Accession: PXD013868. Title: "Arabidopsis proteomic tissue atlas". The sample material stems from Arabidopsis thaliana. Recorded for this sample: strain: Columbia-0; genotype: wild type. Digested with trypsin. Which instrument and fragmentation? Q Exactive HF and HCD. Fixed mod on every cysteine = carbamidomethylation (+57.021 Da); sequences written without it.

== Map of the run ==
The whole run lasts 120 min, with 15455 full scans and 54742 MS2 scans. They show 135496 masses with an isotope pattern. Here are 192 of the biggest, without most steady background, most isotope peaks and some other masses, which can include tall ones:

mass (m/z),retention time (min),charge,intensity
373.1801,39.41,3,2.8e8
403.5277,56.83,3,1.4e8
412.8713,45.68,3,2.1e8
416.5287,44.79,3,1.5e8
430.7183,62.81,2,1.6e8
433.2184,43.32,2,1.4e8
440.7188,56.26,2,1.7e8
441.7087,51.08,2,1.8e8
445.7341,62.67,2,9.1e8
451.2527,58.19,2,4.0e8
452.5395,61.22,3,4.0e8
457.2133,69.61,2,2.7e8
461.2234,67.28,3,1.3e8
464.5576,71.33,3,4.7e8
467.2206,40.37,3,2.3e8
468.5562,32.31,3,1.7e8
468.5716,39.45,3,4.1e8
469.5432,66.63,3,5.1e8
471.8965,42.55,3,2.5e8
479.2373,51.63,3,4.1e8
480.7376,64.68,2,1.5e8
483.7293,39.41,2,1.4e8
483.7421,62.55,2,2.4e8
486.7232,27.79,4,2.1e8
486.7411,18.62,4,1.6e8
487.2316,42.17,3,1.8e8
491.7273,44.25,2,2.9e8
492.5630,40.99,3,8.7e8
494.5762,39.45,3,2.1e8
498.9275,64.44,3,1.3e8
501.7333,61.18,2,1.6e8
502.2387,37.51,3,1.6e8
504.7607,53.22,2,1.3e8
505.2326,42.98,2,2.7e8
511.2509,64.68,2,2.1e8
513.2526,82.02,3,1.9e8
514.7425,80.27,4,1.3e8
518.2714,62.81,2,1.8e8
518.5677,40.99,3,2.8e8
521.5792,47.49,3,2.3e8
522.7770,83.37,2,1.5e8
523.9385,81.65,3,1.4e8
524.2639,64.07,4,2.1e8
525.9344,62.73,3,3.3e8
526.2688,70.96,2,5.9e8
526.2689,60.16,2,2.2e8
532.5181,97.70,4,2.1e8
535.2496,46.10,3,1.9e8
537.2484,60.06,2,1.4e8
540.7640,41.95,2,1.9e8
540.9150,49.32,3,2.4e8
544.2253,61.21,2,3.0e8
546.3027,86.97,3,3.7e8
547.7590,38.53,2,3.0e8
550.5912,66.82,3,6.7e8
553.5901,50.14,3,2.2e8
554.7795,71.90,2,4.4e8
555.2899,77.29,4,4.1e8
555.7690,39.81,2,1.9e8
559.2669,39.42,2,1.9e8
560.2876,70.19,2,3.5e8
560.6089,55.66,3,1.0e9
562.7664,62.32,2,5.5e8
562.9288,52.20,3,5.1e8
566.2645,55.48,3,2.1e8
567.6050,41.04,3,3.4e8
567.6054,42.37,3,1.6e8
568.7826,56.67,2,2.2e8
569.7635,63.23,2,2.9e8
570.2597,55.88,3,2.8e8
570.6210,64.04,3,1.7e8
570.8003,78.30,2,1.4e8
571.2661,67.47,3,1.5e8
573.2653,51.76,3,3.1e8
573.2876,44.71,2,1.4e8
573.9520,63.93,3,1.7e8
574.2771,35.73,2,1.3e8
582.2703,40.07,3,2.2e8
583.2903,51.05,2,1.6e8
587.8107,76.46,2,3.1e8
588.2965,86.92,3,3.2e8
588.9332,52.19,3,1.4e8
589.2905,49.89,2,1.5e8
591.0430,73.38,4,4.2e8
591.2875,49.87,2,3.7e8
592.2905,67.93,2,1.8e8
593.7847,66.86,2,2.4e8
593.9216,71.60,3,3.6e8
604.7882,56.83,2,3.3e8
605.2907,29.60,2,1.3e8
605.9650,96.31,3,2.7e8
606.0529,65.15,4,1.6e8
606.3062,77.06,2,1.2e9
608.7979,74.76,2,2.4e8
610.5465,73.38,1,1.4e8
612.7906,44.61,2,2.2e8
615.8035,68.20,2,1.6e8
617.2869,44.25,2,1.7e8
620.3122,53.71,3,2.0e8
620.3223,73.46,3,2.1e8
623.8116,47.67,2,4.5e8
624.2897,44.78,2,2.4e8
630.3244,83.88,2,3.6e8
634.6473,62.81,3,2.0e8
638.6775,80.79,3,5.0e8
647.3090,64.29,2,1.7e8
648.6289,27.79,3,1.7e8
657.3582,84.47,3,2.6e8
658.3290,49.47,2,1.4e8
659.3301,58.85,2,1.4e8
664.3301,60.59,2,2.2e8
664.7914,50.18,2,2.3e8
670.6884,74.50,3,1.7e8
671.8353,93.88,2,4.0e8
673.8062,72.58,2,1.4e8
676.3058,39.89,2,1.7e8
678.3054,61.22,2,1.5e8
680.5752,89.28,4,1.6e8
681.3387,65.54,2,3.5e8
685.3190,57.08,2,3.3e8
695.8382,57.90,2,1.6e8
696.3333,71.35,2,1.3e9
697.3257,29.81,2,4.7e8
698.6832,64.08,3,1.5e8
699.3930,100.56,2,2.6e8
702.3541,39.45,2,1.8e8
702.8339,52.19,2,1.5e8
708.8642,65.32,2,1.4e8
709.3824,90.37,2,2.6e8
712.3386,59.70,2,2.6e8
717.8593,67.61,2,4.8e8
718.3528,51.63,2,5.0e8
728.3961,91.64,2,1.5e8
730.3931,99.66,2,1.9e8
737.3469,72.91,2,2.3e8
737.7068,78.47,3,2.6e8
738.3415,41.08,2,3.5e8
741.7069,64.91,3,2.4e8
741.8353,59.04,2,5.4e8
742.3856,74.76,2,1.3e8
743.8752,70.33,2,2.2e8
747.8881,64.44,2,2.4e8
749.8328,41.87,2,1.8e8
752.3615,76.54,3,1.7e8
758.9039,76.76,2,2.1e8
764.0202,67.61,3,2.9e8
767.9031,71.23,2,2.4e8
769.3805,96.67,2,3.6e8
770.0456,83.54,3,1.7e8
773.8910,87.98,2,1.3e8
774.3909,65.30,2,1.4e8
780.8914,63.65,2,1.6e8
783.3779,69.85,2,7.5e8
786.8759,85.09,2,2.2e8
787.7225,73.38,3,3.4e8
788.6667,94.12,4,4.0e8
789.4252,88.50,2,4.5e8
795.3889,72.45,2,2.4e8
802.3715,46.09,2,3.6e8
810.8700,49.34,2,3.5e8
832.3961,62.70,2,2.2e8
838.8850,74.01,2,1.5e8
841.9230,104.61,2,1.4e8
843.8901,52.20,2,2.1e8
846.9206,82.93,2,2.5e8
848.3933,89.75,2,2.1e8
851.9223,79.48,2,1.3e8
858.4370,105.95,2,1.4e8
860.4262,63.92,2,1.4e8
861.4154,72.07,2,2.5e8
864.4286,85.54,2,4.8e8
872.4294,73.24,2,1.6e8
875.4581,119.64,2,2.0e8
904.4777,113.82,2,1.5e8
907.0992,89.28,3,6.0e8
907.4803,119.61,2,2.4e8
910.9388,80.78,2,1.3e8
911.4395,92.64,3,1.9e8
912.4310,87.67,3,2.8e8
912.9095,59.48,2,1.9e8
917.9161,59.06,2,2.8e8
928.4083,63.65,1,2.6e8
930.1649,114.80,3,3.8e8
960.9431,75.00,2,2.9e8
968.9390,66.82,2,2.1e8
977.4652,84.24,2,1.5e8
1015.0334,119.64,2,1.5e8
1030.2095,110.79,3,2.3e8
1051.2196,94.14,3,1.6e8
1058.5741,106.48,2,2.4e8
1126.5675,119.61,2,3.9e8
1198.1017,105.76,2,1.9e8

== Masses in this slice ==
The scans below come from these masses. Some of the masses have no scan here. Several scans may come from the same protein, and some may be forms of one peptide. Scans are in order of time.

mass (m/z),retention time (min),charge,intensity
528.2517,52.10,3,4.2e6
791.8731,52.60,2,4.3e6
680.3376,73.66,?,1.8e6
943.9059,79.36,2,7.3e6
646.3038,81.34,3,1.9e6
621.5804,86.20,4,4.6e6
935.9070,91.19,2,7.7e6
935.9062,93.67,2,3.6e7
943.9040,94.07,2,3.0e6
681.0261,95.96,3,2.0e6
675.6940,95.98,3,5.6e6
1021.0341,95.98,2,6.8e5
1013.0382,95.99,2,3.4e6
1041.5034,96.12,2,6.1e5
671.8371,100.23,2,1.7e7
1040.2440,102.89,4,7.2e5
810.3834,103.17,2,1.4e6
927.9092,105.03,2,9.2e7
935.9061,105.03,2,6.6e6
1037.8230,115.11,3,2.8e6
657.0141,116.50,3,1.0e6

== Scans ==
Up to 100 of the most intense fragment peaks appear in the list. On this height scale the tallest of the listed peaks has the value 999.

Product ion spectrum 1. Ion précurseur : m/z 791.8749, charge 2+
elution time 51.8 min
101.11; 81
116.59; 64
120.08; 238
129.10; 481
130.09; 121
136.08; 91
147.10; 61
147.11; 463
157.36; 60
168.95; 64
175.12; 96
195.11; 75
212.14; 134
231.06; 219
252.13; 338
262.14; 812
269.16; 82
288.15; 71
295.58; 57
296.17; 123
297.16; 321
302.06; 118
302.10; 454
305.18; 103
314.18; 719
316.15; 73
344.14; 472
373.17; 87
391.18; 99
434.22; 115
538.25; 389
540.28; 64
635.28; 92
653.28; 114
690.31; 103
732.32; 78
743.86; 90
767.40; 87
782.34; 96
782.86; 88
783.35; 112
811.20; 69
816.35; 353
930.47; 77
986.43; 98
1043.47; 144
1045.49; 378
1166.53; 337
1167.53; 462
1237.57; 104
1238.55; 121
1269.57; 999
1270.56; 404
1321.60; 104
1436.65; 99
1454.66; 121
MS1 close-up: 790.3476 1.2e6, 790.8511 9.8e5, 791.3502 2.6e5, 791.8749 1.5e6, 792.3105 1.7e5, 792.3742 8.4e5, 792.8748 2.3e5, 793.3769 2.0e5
Leading candidate: KGQPEGAVYDFEDK 99%
Protein: Serine hydroxymethyltransferase 4 (SHM4, O23254)
Peak assignments:
ion	m/z
y11	1269.57
y2	262.14
b3	314.18
y1-H2O	129.10
y1	147.11
y4	538.25
b10	1045.49
y6	816.35
b3-NH3	297.16
imm F	120.08
y9	1043.47
b3-H2O	296.17
y1-NH3	130.09
y13	1454.66
y5	653.28
precursor-NH3++	783.35
b12	1321.60
y12-H2O++	690.31
b13	1436.65
y3	391.18
y8	986.43
y11++	635.28
imm Y	136.08
precursor-H2O++	782.86
b8	767.40
y3-H2O	373.17
a1	101.11
b9	930.47
b5	540.28

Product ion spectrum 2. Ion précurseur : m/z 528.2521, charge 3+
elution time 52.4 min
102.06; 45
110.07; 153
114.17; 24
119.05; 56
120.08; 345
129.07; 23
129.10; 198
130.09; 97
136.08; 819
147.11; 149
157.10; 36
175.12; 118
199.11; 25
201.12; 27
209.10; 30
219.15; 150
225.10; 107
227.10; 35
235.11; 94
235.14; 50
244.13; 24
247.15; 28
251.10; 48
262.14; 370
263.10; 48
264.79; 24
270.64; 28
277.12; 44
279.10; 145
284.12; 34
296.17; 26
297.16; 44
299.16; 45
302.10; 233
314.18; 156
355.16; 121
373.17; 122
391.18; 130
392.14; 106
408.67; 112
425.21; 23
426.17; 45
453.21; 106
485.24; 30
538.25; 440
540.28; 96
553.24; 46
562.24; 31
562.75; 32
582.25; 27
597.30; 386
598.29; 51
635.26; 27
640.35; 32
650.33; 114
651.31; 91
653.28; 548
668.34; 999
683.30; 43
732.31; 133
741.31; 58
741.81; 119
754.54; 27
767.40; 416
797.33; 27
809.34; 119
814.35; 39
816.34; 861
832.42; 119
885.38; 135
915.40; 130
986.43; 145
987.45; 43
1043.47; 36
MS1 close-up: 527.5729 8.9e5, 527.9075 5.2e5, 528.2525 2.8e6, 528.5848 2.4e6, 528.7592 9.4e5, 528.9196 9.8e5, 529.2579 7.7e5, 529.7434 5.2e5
Same neutral mass as scan 1, in a different charge state. Shared peaks include scan 1's b8, y1, y2, y3, y4, y5, y6 and y9.
Leading candidate: KGQPEGAVYDFEDK 99%
Protein: Serine hydroxymethyltransferase 4 (SHM4, O23254)
Peak assignments:
ion	m/z
b7	668.34
y6	816.34
imm Y	136.08
y5	653.28
y4	538.25
b8	767.40
b6	597.30
y2	262.14
imm F	120.08
y1-H2O	129.10
b3	314.18
y1	147.11
internal-YD	279.10
y3	391.18
y7	915.40
y3-H2O	373.17
internal-QPE	355.16
b7-H2O	650.33
y6++	408.67
internal-DFE	392.14
y1-NH3	130.09
b5	540.28
internal-DF-CO	235.11
b7-NH3	651.31
internal-DF	263.10
internal-YD-CO	251.10
imm E	102.06
b6++	299.16
internal-YDF	426.17
internal-FE	277.12
b3-NH3	297.16
y9	1043.47
internal-PE	227.10
internal-PEG	284.12
b5++	270.64
b3-H2O	296.17
internal-PE-CO	199.11
y2-H2O	244.13
internal-GA	129.07

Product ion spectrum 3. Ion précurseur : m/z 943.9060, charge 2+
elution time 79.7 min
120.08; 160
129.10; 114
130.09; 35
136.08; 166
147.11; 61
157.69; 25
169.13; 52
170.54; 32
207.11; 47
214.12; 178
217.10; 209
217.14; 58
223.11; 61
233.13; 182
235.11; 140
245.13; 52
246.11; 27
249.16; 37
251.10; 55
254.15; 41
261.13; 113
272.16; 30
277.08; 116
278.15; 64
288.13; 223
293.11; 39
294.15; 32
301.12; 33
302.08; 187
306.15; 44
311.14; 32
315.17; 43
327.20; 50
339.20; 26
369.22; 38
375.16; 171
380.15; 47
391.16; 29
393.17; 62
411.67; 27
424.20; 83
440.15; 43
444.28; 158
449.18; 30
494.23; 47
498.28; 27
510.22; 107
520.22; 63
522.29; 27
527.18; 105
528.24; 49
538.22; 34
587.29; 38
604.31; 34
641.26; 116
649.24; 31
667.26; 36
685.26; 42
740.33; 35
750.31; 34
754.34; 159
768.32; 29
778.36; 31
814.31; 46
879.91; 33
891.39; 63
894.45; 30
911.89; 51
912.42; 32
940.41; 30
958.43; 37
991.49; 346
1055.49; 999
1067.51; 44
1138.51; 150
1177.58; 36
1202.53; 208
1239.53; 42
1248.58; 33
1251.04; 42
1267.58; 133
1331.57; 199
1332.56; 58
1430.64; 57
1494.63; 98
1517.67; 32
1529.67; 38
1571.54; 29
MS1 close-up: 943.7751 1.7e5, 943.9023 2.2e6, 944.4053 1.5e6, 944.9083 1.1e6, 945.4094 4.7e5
Leading candidate: FSASYEM(ox)PGFLM(ox)SEMK 80%; else FSASYEM(ox)PGFLMSEM(ox)K 15%
Localization is not certain.
Protein: Serine hydroxymethyltransferase 4 (SHM4, O23254)
Peak assignments, taking the likeliest candidate:
ion	m/z
y9	1055.49
y9-CH4SO	991.49
b3-H2O	288.13
b2-H2O	217.10
y10	1202.53
y11	1331.57
b4-H2O	375.16
imm Y	136.08
imm F	120.08
y6	754.34
b2	235.11
y5	641.26
internal-EM(ox)	277.08
y1-H2O	129.10
y2-NH3	261.13
internal-SYEM(ox)	527.18
y12	1494.63
y2	278.15
b4	393.17
internal-SY-CO	223.11
y1	147.11
internal-SY	251.10
y9++	528.24
internal-SYE	380.15
y4	494.23
a2	207.11
b7-H2O	814.31
b3	306.15
internal-YEM(ox)	440.15
internal-YE	293.11
y8	958.43
y1-NH3	130.09
b5-H2O	538.22
y13-CH4SO	1517.67
internal-M(ox)PGF	449.18
y8-H2O	940.41
b7-CH4SO	768.32
internal-SAS	246.11

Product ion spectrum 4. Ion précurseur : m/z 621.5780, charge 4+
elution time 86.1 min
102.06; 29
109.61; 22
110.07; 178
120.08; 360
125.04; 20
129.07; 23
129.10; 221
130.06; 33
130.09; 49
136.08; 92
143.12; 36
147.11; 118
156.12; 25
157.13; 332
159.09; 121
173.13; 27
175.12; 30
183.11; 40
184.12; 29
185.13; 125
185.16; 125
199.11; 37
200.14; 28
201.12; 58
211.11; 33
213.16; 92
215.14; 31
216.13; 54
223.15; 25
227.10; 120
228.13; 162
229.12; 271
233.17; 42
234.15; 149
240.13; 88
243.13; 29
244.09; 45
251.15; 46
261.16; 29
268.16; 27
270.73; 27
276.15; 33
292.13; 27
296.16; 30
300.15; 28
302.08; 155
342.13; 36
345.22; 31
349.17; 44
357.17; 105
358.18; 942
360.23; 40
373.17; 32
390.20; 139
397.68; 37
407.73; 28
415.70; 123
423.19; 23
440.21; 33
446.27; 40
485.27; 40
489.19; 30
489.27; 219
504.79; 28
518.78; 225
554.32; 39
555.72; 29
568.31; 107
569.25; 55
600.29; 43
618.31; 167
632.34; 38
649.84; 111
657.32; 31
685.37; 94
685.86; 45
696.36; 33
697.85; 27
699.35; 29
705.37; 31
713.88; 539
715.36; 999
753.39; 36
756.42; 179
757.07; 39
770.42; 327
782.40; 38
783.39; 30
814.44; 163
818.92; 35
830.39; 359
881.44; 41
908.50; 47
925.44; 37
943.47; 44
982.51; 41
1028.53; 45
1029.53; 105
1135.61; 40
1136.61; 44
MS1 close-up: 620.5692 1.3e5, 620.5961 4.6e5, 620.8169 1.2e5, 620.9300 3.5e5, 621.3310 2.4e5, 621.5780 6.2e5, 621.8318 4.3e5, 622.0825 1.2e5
Leading candidate: LNEKFPGLHVYAGIIDPEVNEK picked at isotope +1 99%
Protein: Uracil phosphoribosyltransferase, chloroplastic (UPP, Q9M336)
Peak assignments:
ion	m/z
y6	715.36
y6++	358.18
b13++	713.88
imm F	120.08
y7	830.39
b14++	770.42
internal-ID	229.12
b9++	518.78
y1-H2O	129.10
y4	489.27
imm H	110.07
y5	618.31
b2	228.13
y3	390.20
y7++	415.70
internal-PE	227.10
y1	147.11
b11++	649.84
b10++	568.31
b3	357.17
b12++	685.37
imm Y	136.08
internal-ID-CO	201.12
internal-PEVNE	569.25
y1-NH3	130.09
internal-LH	251.15
internal-NE	244.09
y8	943.47
b10 iso1	1136.61
y5-H2O	600.29
b4	485.27
b10	1135.61
b5	632.34
internal-PE-CO	199.11
internal-DPE	342.13
y2	276.15
b2-NH3	211.11
internal-PEVN	440.21
y3-NH3	373.17
b13-NH3++	705.37
y14-H2O++	783.39
imm E	102.06
a2	200.14
internal-LH-CO	223.15
internal-AG	129.07

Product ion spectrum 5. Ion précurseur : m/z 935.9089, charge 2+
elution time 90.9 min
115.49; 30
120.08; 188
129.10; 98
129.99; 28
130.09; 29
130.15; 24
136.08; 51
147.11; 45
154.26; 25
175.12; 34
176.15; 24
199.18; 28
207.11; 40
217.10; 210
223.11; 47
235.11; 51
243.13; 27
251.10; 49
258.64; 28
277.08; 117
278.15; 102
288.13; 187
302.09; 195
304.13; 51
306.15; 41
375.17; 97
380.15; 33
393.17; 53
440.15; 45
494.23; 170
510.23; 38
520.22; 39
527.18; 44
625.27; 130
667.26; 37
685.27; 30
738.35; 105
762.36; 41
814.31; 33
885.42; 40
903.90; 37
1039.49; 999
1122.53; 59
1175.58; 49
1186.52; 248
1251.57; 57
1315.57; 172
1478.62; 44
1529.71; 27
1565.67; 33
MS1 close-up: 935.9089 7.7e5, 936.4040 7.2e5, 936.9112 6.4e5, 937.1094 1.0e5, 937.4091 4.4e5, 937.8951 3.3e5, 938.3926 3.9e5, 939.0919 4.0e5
Leading candidate: FSASYEM(ox)PGFLMSEMK 99%
Protein: Serine hydroxymethyltransferase 4 (SHM4, O23254)
Peak assignments:
ion	m/z
y9	1039.49
y10	1186.52
b2-H2O	217.10
imm F	120.08
b3-H2O	288.13
y11	1315.57
y4	494.23
y5	625.27
internal-EM(ox)	277.08
y6	738.35
y2	278.15
y1-H2O	129.10
b4-H2O	375.17
y10-CH4SO	1122.53
y11-CH4SO	1251.57
b4	393.17
imm Y	136.08
b2	235.11
internal-SY	251.10
internal-SY-CO	223.11
internal-YEM(ox)	440.15
y1	147.11
internal-SYEM(ox)	527.18
y12	1478.62
b3	306.15
a2	207.11
y7	885.42
precursor-CH4SO++	903.90
y13	1565.67
b7-H2O	814.31
internal-SYE	380.15
b6	685.27
y1-NH3	130.09

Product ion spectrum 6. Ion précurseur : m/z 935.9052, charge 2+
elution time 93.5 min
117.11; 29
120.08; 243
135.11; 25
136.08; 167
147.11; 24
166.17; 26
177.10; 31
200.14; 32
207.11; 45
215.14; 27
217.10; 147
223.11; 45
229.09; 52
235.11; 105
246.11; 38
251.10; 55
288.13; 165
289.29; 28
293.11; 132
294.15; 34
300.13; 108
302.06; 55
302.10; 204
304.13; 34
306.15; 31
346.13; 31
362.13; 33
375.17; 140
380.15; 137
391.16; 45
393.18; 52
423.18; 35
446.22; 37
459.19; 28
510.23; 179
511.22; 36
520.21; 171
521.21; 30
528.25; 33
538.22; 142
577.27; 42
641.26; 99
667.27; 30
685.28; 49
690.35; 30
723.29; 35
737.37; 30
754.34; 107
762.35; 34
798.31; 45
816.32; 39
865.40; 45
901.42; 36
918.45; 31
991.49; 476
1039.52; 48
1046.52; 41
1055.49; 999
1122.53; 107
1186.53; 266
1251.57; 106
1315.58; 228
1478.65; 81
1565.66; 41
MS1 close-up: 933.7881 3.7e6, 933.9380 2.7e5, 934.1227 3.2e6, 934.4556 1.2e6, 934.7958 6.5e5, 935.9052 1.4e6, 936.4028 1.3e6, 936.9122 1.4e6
The same precursor as scan 5, but 3 min later. A modification may sit on another residue here, which would move the fragments between the two sites. Recurring here: that scan's b3, b4, b6, y1, y10, y11, y12 and y13.
Leading candidate: FSASYEMPGFLMSEM(ox)K 99%
Protein: Serine hydroxymethyltransferase 4 (SHM4, O23254)
Peak assignments:
ion	m/z
y9	1055.49
y9-CH4SO	991.49
y10	1186.53
imm F	120.08
y11	1315.58
y4	510.23
imm Y	136.08
b3-H2O	288.13
b2-H2O	217.10
b5-H2O	538.22
b4-H2O	375.17
internal-SYE	380.15
internal-YE	293.11
y10-CH4SO	1122.53
y6	754.34
y11-CH4SO	1251.57
b2	235.11
y5	641.26
y12	1478.65
internal-SY	251.10
b4	393.18
b6	685.28
internal-SY-CO	223.11
b7-H2O	798.31
a2	207.11
y5-CH4SO	577.27
y13	1565.66
b7	816.32
internal-SAS	246.11
y4-CH4SO	446.22
y7	901.42
y3	423.18
y2	294.15
internal-SYE-H2O	362.13
y9++	528.25
b3	306.15
internal-YEMP	521.21
b6-H2O	667.27
y6-CH4SO	690.35
y1	147.11

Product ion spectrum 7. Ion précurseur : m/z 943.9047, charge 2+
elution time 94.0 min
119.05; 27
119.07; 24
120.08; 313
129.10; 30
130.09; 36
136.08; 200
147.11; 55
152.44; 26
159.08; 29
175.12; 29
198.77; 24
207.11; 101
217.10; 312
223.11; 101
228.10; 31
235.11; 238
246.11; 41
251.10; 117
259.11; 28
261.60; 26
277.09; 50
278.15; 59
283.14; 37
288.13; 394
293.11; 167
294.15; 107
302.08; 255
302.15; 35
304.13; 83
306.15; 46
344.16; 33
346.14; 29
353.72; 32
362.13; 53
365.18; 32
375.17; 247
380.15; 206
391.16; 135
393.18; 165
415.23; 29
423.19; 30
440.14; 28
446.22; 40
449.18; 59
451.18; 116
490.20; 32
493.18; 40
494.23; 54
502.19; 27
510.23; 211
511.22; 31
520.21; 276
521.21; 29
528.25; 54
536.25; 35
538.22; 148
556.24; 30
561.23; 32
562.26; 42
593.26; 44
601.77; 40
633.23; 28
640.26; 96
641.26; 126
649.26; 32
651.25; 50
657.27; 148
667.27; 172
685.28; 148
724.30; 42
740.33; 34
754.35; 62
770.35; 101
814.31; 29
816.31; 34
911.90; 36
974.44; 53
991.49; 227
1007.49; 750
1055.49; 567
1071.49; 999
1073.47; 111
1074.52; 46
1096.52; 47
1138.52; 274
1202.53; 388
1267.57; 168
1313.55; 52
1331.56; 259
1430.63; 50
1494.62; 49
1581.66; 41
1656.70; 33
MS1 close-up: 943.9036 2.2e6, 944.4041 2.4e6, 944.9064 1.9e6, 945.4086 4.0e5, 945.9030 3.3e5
Compared with scan 5, this peptide measures about 15.99 Da heavier. Shared peaks include scan 5's b2, b3, b4, b6 and y1. Shifted by that mass: that scan's y2 to 294.15, y5 to 641.26, y6 to 754.35, y9 to 1055.49, y10 to 1202.53.
Leading candidate: FSASYEM(ox)PGFLMSEM(ox)K 55%; else FSASYEMPGFLM(ox)SEM(ox)K 40%; else FSASYEM(ox)PGFLM(ox)SEMK 5%
Localization is not certain.
Protein: Serine hydroxymethyltransferase 4 (SHM4, O23254)
Peak assignments, taking the likeliest candidate:
ion	m/z
y9	1055.49
b3-H2O	288.13
y10	1202.53
imm F	120.08
b2-H2O	217.10
y11	1331.56
b4-H2O	375.17
b2	235.11
y9-CH4SO	991.49
internal-SYE	380.15
imm Y	136.08
b6-H2O	667.27
y11-CH4SO	1267.57
internal-YE	293.11
b4	393.18
b6	685.28
b5-H2O	538.22
y5	641.26
internal-SY	251.10
internal-ASYE	451.18
y2	294.15
internal-SY-CO	223.11
a2	207.11
y6	754.35
a3	278.15
internal-M(ox)PGF	449.18
y1	147.11
y9++	528.25
internal-SYE-H2O	362.13
y11-H2O	1313.55
internal-EM(ox)	277.09
y12-CH4SO	1430.63
y12	1494.62
b3	306.15
y10-NH3++	593.26
y13	1581.66
internal-SAS	246.11
y10++	601.77
y4-CH4SO	446.22
y1-NH3	130.09
precursor-CH4SO++	911.90
internal-PGF	302.15
internal-SAS-H2O	228.10
y1-H2O	129.10
y3	423.19
b5	556.24
b7-H2O	814.31
internal-SA	159.08
internal-YEM(ox)	440.14

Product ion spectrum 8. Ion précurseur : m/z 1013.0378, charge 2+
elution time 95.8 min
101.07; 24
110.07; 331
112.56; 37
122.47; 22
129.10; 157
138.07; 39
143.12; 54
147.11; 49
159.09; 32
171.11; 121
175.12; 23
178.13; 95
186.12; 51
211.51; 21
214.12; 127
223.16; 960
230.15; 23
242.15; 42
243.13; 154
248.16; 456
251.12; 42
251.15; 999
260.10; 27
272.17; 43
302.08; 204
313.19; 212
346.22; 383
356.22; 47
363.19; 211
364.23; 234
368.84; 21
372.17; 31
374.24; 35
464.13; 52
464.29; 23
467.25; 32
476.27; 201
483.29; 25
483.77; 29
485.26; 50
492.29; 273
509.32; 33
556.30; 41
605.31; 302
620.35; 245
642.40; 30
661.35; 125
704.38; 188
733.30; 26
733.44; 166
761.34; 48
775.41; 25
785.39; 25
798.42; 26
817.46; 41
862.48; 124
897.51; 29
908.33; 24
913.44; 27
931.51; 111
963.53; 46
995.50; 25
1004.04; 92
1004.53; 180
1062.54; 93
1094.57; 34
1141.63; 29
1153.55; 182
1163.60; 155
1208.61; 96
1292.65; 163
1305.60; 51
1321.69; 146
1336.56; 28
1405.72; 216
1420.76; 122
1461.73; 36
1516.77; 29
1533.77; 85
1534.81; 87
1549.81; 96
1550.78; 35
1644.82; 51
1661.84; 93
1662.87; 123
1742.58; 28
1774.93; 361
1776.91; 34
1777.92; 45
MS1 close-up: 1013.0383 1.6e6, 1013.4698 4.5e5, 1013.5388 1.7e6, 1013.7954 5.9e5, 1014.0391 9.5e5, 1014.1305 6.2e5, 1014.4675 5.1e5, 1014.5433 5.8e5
Leading candidate: HILQQLETMNIVELDTK 99%
Protein: Small ribosomal subunit protein eS19z (RPS19A, Q9SGA6)
Peak assignments:
ion	m/z
b2	251.15
a2	223.16
y2	248.16
b3-H2O	346.22
y15	1774.93
imm H	110.07
y5	605.31
b4	492.29
b5	620.35
b3	364.23
y12	1405.72
y3	363.19
y4	476.27
y6	704.38
precursor-NH3++	1004.53
b6	733.44
y11	1292.65
y1-H2O	129.10
y10	1163.60
internal-LE	243.13
b11	1321.69
b11++	661.35
b7	862.48
b14	1662.87
b12	1420.76
y8	931.51
b10	1208.61
b13	1549.81
y14	1661.84
y9	1062.54
precursor-H2O++	1004.04
y13	1533.77
y14-NH3	1644.82
y1	147.11
b8	963.53
b15	1777.92
internal-LQ	242.15
y7	817.46
b9	1094.57
y13-NH3	1516.77
b13++	775.41
internal-ILQQ	483.29
imm Q	101.07
y2-H2O	230.15

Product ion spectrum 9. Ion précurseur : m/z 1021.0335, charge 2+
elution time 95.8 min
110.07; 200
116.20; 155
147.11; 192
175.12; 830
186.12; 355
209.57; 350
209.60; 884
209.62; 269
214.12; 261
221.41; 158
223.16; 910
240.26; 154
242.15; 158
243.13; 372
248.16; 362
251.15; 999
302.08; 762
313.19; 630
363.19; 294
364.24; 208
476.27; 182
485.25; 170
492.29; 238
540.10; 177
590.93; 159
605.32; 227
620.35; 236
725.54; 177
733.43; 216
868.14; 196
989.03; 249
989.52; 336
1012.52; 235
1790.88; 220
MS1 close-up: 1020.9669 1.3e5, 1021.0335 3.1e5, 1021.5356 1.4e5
Against scan 8, the neutral mass is about 15.99 Da heavier. The peaks in common include that scan's b4, b5, b6, y1, y2, y3, y4 and y5.
Leading candidate: HILQQLETM(ox)NIVELDTK 99%
Protein: Small ribosomal subunit protein eS19z (RPS19A, Q9SGA6)
Peak assignments:
ion	m/z
b2	251.15
a2	223.16
y2	248.16
precursor-CH4SO++ iso1	989.52
y3	363.19
precursor-CH4SO++	989.03
b4	492.29
b5	620.35
precursor-NH3++	1012.52
y5	605.32
b6	733.43
b3	364.24
imm H	110.07
y1	147.11
y4	476.27

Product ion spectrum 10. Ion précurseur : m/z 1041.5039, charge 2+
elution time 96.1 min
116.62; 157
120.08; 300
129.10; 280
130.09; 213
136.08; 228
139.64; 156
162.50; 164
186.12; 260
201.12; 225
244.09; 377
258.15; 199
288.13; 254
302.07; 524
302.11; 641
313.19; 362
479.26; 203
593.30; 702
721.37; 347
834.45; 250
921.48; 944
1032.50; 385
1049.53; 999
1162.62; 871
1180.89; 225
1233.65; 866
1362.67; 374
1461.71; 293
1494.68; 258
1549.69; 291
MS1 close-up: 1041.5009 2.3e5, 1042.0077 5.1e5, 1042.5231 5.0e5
Leading candidate: FTNEDLEALQSLQNGFQK 90%
Protein: Sialyltransferase-like protein 2 (SIA2, Q8RY00)
Peak assignments:
ion	m/z
y9	1049.53
y8	921.48
y10	1162.62
y11	1233.65
y5	593.30
precursor-H2O++	1032.50
internal-NE	244.09
internal-ALQ	313.19
y6	721.37
imm F	120.08
y1-H2O	129.10
y7	834.45
internal-SL	201.12
y1-NH3	130.09
y4	479.26
y2-NH3	258.15

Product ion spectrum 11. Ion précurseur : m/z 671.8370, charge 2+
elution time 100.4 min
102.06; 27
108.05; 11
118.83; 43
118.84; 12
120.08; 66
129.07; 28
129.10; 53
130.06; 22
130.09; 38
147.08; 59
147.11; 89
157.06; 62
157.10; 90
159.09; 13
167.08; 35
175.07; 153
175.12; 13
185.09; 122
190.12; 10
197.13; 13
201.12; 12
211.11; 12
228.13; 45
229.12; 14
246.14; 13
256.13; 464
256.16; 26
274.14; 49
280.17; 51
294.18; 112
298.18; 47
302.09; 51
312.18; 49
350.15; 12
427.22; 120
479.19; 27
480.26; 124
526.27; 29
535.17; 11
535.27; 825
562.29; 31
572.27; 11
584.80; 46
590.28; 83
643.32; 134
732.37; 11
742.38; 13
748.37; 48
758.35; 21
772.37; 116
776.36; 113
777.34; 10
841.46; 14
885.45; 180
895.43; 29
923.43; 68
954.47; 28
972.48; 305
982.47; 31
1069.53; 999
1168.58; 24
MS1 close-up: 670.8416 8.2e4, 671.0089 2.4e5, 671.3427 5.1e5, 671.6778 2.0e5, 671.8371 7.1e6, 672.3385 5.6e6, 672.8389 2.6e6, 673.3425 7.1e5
Leading candidate: SSVPSLEYWFK 99%
Protein: Serine/threonine protein phosphatase 2A regulatory subunit B''beta (B''BETA, Q5QIT3) (or a close relative)
Peak assignments:
ion	m/z
y8	1069.53
y8++	535.27
b3-H2O	256.13
y7	972.48
y6	885.45
b2	175.07
y4	643.32
y3	480.26
internal-PS	185.09
internal-PSLE	427.22
y5	772.37
internal-PSLEYW	776.36
y2	294.18
internal-PS-CO	157.10
y1	147.11
internal-PSLEY	590.28
imm F	120.08
b2-H2O	157.06
a2	147.08
y1-H2O	129.10
internal-PSL-H2O	280.17
b3	274.14
internal-PSL	298.18
y9++	584.80
y1-NH3	130.09
internal-PS-H2O	167.08
y8-H2O++	526.27
y7-H2O	954.47
imm E	102.06
internal-EYW	479.19
a3	246.14
imm W	159.09
internal-VP	197.13
internal-SL	201.12
internal-YW	350.15

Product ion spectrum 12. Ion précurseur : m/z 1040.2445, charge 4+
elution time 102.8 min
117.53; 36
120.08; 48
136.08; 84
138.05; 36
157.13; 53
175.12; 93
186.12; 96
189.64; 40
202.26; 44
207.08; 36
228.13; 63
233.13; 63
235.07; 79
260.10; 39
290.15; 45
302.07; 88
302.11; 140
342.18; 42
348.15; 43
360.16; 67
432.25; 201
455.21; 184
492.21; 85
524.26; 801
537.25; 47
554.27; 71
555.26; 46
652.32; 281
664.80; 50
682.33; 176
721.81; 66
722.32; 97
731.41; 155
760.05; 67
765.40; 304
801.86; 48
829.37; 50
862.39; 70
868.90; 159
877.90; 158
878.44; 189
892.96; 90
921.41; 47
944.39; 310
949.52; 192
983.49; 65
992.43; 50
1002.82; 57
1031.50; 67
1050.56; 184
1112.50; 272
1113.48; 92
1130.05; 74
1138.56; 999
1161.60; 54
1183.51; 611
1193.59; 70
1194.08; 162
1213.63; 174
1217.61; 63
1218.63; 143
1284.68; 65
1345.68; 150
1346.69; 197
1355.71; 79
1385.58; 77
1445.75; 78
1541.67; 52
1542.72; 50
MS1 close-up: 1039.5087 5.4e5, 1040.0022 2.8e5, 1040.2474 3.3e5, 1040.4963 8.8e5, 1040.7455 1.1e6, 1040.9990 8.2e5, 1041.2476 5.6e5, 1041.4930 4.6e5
Leading candidate: ALEAFHCDPAAW(ox)GVNVQPYSGSPANFAAYTALLQPHDR 90%
Protein: Serine hydroxymethyltransferase 4 (SHM4, O23254)
Peak assignments:
ion	m/z
y21++	1138.56
y4	524.26
b11	1183.51
b8	944.39
y6	765.40
y5	652.32
b10	1112.50
y8	949.52
y9	1050.56
y10	1213.63
y22-NH3++	1194.08
b16-H2O++	868.90
b16++	877.90
y1	175.12
y16++	892.96
internal-PYSGS	492.21
imm Y	136.08
y12	1355.71
b12	1385.58
y21-NH3++	1130.05
y22-H2O++	1193.59
b13++	721.81
y11	1284.68
internal-VQ	228.13
a2	157.13
b14	1541.67
b7	829.37
imm F	120.08
y2	290.15
internal-EAF	348.15
internal-W(ox)G	260.10

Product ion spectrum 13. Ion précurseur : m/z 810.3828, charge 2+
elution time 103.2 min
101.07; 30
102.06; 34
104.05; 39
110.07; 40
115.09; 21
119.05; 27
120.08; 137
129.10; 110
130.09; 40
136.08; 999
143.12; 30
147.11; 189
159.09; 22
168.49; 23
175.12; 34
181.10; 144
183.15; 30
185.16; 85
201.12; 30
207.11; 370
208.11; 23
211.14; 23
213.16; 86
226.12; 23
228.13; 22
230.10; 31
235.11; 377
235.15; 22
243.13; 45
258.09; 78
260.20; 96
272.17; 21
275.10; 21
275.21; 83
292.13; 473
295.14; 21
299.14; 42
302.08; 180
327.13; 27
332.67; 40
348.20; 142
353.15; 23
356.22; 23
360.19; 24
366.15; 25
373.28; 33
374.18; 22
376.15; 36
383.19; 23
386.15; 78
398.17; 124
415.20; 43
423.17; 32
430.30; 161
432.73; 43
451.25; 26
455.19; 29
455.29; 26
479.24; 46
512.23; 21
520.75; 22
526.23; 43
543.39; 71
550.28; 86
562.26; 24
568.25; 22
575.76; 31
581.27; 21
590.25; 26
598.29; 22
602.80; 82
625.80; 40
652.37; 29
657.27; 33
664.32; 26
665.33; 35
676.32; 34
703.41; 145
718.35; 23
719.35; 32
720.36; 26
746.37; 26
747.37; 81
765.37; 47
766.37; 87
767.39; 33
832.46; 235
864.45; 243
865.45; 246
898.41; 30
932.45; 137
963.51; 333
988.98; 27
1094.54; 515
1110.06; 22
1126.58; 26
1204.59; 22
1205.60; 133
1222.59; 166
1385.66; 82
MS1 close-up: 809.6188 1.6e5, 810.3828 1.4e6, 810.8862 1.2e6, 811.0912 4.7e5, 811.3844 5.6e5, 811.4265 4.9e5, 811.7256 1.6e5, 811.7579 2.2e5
Leading candidate: AYYQMMECLGLIK 99%
Protein: Sialyltransferase-like protein 2 (SIA2, Q8RY00)
Peak assignments:
ion	m/z
imm Y	136.08
y9	1094.54
internal-YQ	292.13
b2	235.11
a2	207.11
y8	963.51
y7	832.46
y1	147.11
y10	1222.59
y4	430.30
y6	703.41
b3	398.17
y1-H2O	129.10
y2	260.20
y11	1385.66
y10-H2O++	602.80
y5	543.39
b4	526.23
internal-YY-CO	299.14
y1-NH3	130.09
imm M	104.05
imm E	102.06
y3	373.28
b5	657.27
internal-YQM	423.17
imm Q	101.07
internal-YY	327.13
a2 iso1	208.11
y10-H2O	1204.59

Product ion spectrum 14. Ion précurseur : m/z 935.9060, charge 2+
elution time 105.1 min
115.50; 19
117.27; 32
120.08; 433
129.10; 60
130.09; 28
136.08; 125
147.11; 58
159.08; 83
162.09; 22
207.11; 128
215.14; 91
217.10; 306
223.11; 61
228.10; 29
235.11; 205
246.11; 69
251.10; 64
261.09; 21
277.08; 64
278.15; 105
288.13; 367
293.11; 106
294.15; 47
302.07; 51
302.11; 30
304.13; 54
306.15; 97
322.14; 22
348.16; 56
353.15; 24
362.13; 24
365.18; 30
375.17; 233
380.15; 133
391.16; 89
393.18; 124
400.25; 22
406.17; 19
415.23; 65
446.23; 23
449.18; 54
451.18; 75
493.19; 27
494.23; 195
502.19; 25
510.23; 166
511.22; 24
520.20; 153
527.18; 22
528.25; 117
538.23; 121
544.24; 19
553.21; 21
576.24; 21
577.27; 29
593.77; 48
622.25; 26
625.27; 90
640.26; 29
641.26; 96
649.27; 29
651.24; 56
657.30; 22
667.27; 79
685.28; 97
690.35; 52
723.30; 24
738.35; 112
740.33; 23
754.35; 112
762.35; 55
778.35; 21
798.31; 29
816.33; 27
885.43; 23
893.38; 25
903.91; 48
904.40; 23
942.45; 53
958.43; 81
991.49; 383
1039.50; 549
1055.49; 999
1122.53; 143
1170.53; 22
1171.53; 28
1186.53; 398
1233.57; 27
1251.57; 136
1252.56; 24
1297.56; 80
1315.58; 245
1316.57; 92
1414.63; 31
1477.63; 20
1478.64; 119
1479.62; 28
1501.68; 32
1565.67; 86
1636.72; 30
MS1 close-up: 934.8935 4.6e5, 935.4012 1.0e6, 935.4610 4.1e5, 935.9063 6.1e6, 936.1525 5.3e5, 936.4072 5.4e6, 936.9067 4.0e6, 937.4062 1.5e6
The same precursor as scan 6, but 12 min later. A modification may sit on another residue here, which would move the fragments between the two sites. The peaks in common include scan 6's y5, y6, y9, y9++, y10, y11, y12 and y13.
Leading candidate: FSASYEMPGFLM(ox)SEMK 85%; else FSASYEMPGFLMSEM(ox)K 15%
Localization is not certain.
Protein: Serine hydroxymethyltransferase 4 (SHM4, O23254)
Peak assignments, taking the likeliest candidate:
ion	m/z
y9	1055.49
imm F	120.08
y10	1186.53
y9-CH4SO	991.49
b3-H2O	288.13
b2-H2O	217.10
y11	1315.58
b4-H2O	375.17
b2	235.11
y4	494.23
y10-CH4SO	1122.53
y11-CH4SO	1251.57
internal-SYE	380.15
a2	207.11
imm Y	136.08
b4	393.18
b5-H2O	538.23
y12	1478.64
y9++	528.25
y6	754.35
internal-YE	293.11
y2	278.15
b3	306.15
b6	685.28
y5	641.26
y13	1565.67
internal-SA	159.08
y8	958.43
y11-H2O	1297.56
b6-H2O	667.27
internal-ASYE	451.18
internal-SAS	246.11
internal-PGFL	415.23
internal-SY	251.10
internal-SY-CO	223.11
y1-H2O	129.10
y1	147.11
internal-LM(ox)S	348.16
internal-ASY-H2O	304.13
y6-CH4SO	690.35
y10++	593.77
precursor-CH4SO++	903.91
y13-CH4SO	1501.68
y12-CH4SO	1414.63
a4	365.18
y14	1636.72
internal-SAS-H2O	228.10
b7-H2O	798.31
y5-CH4SO	577.27
y1-NH3	130.09
b7	816.33
internal-SYE-H2O	362.13
internal-ASY	322.14
internal-EM	261.09

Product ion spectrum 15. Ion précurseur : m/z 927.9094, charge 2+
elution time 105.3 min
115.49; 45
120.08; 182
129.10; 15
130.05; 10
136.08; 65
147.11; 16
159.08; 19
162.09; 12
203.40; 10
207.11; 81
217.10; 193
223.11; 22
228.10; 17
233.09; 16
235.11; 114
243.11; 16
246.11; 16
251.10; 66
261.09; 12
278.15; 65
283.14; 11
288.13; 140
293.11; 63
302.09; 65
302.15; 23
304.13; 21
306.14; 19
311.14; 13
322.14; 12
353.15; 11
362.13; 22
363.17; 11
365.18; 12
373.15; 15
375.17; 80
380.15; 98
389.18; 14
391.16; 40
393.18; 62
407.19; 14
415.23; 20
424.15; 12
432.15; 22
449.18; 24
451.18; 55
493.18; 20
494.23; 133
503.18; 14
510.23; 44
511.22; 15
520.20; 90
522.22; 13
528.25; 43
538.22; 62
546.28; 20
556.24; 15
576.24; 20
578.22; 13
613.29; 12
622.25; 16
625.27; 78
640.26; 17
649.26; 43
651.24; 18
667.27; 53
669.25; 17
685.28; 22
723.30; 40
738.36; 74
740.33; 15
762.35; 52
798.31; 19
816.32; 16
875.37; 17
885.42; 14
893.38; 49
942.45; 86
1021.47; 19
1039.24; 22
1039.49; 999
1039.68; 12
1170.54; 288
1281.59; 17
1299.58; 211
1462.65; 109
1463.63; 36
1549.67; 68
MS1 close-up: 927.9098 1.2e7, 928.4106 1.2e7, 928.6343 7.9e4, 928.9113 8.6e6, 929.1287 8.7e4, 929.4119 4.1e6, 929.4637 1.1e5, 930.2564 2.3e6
Against scan 6, this peptide measures about 15.99 Da lighter. Shared peaks include that scan's b2, b3, b4, b6, b7 and y1. Shifted by that mass: scan 6's y2 to 278.15, y3 to 407.19, y4 to 494.23, y5 to 625.27, y6 to 738.36.
Leading candidate: FSASYEMPGFLMSEMK 99%
Protein: Serine hydroxymethyltransferase 4 (SHM4, O23254)
Peak assignments:
ion	m/z
y9	1039.49
y10	1170.54
y11	1299.58
b2-H2O	217.10
imm F	120.08
b3-H2O	288.13
y4	494.23
b2	235.11
y12	1462.65
internal-SYE	380.15
y8	942.45
a2	207.11
b4-H2O	375.17
y5	625.27
y6	738.36
y13	1549.67
internal-SY	251.10
imm Y	136.08
y2	278.15
internal-YE	293.11
b4	393.18
internal-ASYE	451.18
b6-H2O	667.27
a5	528.25
internal-PGF	302.15
internal-SY-CO	223.11
b6	685.28
internal-SYE-H2O	362.13
internal-ASY-H2O	304.13
internal-PGFL	415.23
b3	306.14
y9-H2O	1021.47
b7-H2O	798.31
internal-SA	159.08
internal-SAS-H2O	228.10
internal-SAS	246.11
internal-SY-H2O	233.09
y1	147.11
b7	816.32
y1-H2O	129.10
b5	556.24
y3	407.19
y3-H2O	389.18
y7	885.42
internal-EM	261.09
internal-YEM	424.15
internal-ASY	322.14

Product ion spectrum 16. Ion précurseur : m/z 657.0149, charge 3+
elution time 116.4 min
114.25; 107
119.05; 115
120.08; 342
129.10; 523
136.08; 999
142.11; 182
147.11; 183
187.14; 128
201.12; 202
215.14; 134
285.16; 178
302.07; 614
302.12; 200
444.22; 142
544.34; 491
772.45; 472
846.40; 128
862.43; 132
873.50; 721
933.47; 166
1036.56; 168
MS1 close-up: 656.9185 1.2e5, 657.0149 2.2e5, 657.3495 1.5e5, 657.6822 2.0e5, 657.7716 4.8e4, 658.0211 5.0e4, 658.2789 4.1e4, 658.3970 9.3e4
Leading candidate: YKDLLDNAYTDLGNLLK 90%
Protein: ATP-dependent DNA helicase Q-like 3 (RECQL3, Q9FT72)
Peak assignments:
ion	m/z
imm Y	136.08
y8	873.50
y1-H2O	129.10
y5	544.34
y7	772.45
y1	147.11
internal-LGN	285.16
y9	1036.56
b8	933.47
b7	862.43
y3++	187.14

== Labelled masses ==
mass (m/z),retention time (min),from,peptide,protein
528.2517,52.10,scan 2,KGQPEGAVYDFEDK,SHM4
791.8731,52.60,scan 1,KGQPEGAVYDFEDK,SHM4
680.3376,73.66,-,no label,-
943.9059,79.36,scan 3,FSASYEM(ox)PGFLM(ox)SEMK (site uncertain),SHM4
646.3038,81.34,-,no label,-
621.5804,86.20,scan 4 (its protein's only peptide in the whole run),LNEKFPGLHVYAGIIDPEVNEK picked at isotope +1,UPP (rests on one peptide)
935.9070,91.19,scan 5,FSASYEM(ox)PGFLMSEMK,SHM4
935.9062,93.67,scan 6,FSASYEMPGFLMSEM(ox)K,SHM4
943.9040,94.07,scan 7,FSASYEM(ox)PGFLMSEM(ox)K (site uncertain),SHM4
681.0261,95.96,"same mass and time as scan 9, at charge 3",HILQQLETM(ox)NIVELDTK,RPS19A
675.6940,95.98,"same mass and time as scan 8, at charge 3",HILQQLETMNIVELDTK,RPS19A
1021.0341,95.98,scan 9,HILQQLETM(ox)NIVELDTK,RPS19A
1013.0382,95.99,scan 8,HILQQLETMNIVELDTK,RPS19A
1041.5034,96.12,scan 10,FTNEDLEALQSLQNGFQK,SIA2
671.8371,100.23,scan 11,SSVPSLEYWFK,B''BETA (or a close relative)
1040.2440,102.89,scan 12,ALEAFHCDPAAW(ox)GVNVQPYSGSPANFAAYTALLQPHDR,SHM4
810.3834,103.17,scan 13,AYYQMMECLGLIK,SIA2
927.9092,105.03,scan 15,FSASYEMPGFLMSEMK,SHM4
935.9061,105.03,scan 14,FSASYEMPGFLM(ox)SEMK (site uncertain),SHM4
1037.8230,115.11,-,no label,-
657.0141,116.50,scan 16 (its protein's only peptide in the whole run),YKDLLDNAYTDLGNLLK,RECQL3 (rests on one peptide)

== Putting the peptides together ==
- Scans 1, 2, 3, 5, 6, 7, 12, 14 and 15: 3 peptides of Serine hydroxymethyltransferase 4 (SHM4, O23254). These scans cover residues 86-123, 265-278 and 453-468 of its 471 residues.
- Scans 10 and 13: 2 peptides of Sialyltransferase-like protein 2 (SIA2, Q8RY00). These scans cover residues 35-52 and 330-342 of its 440 residues.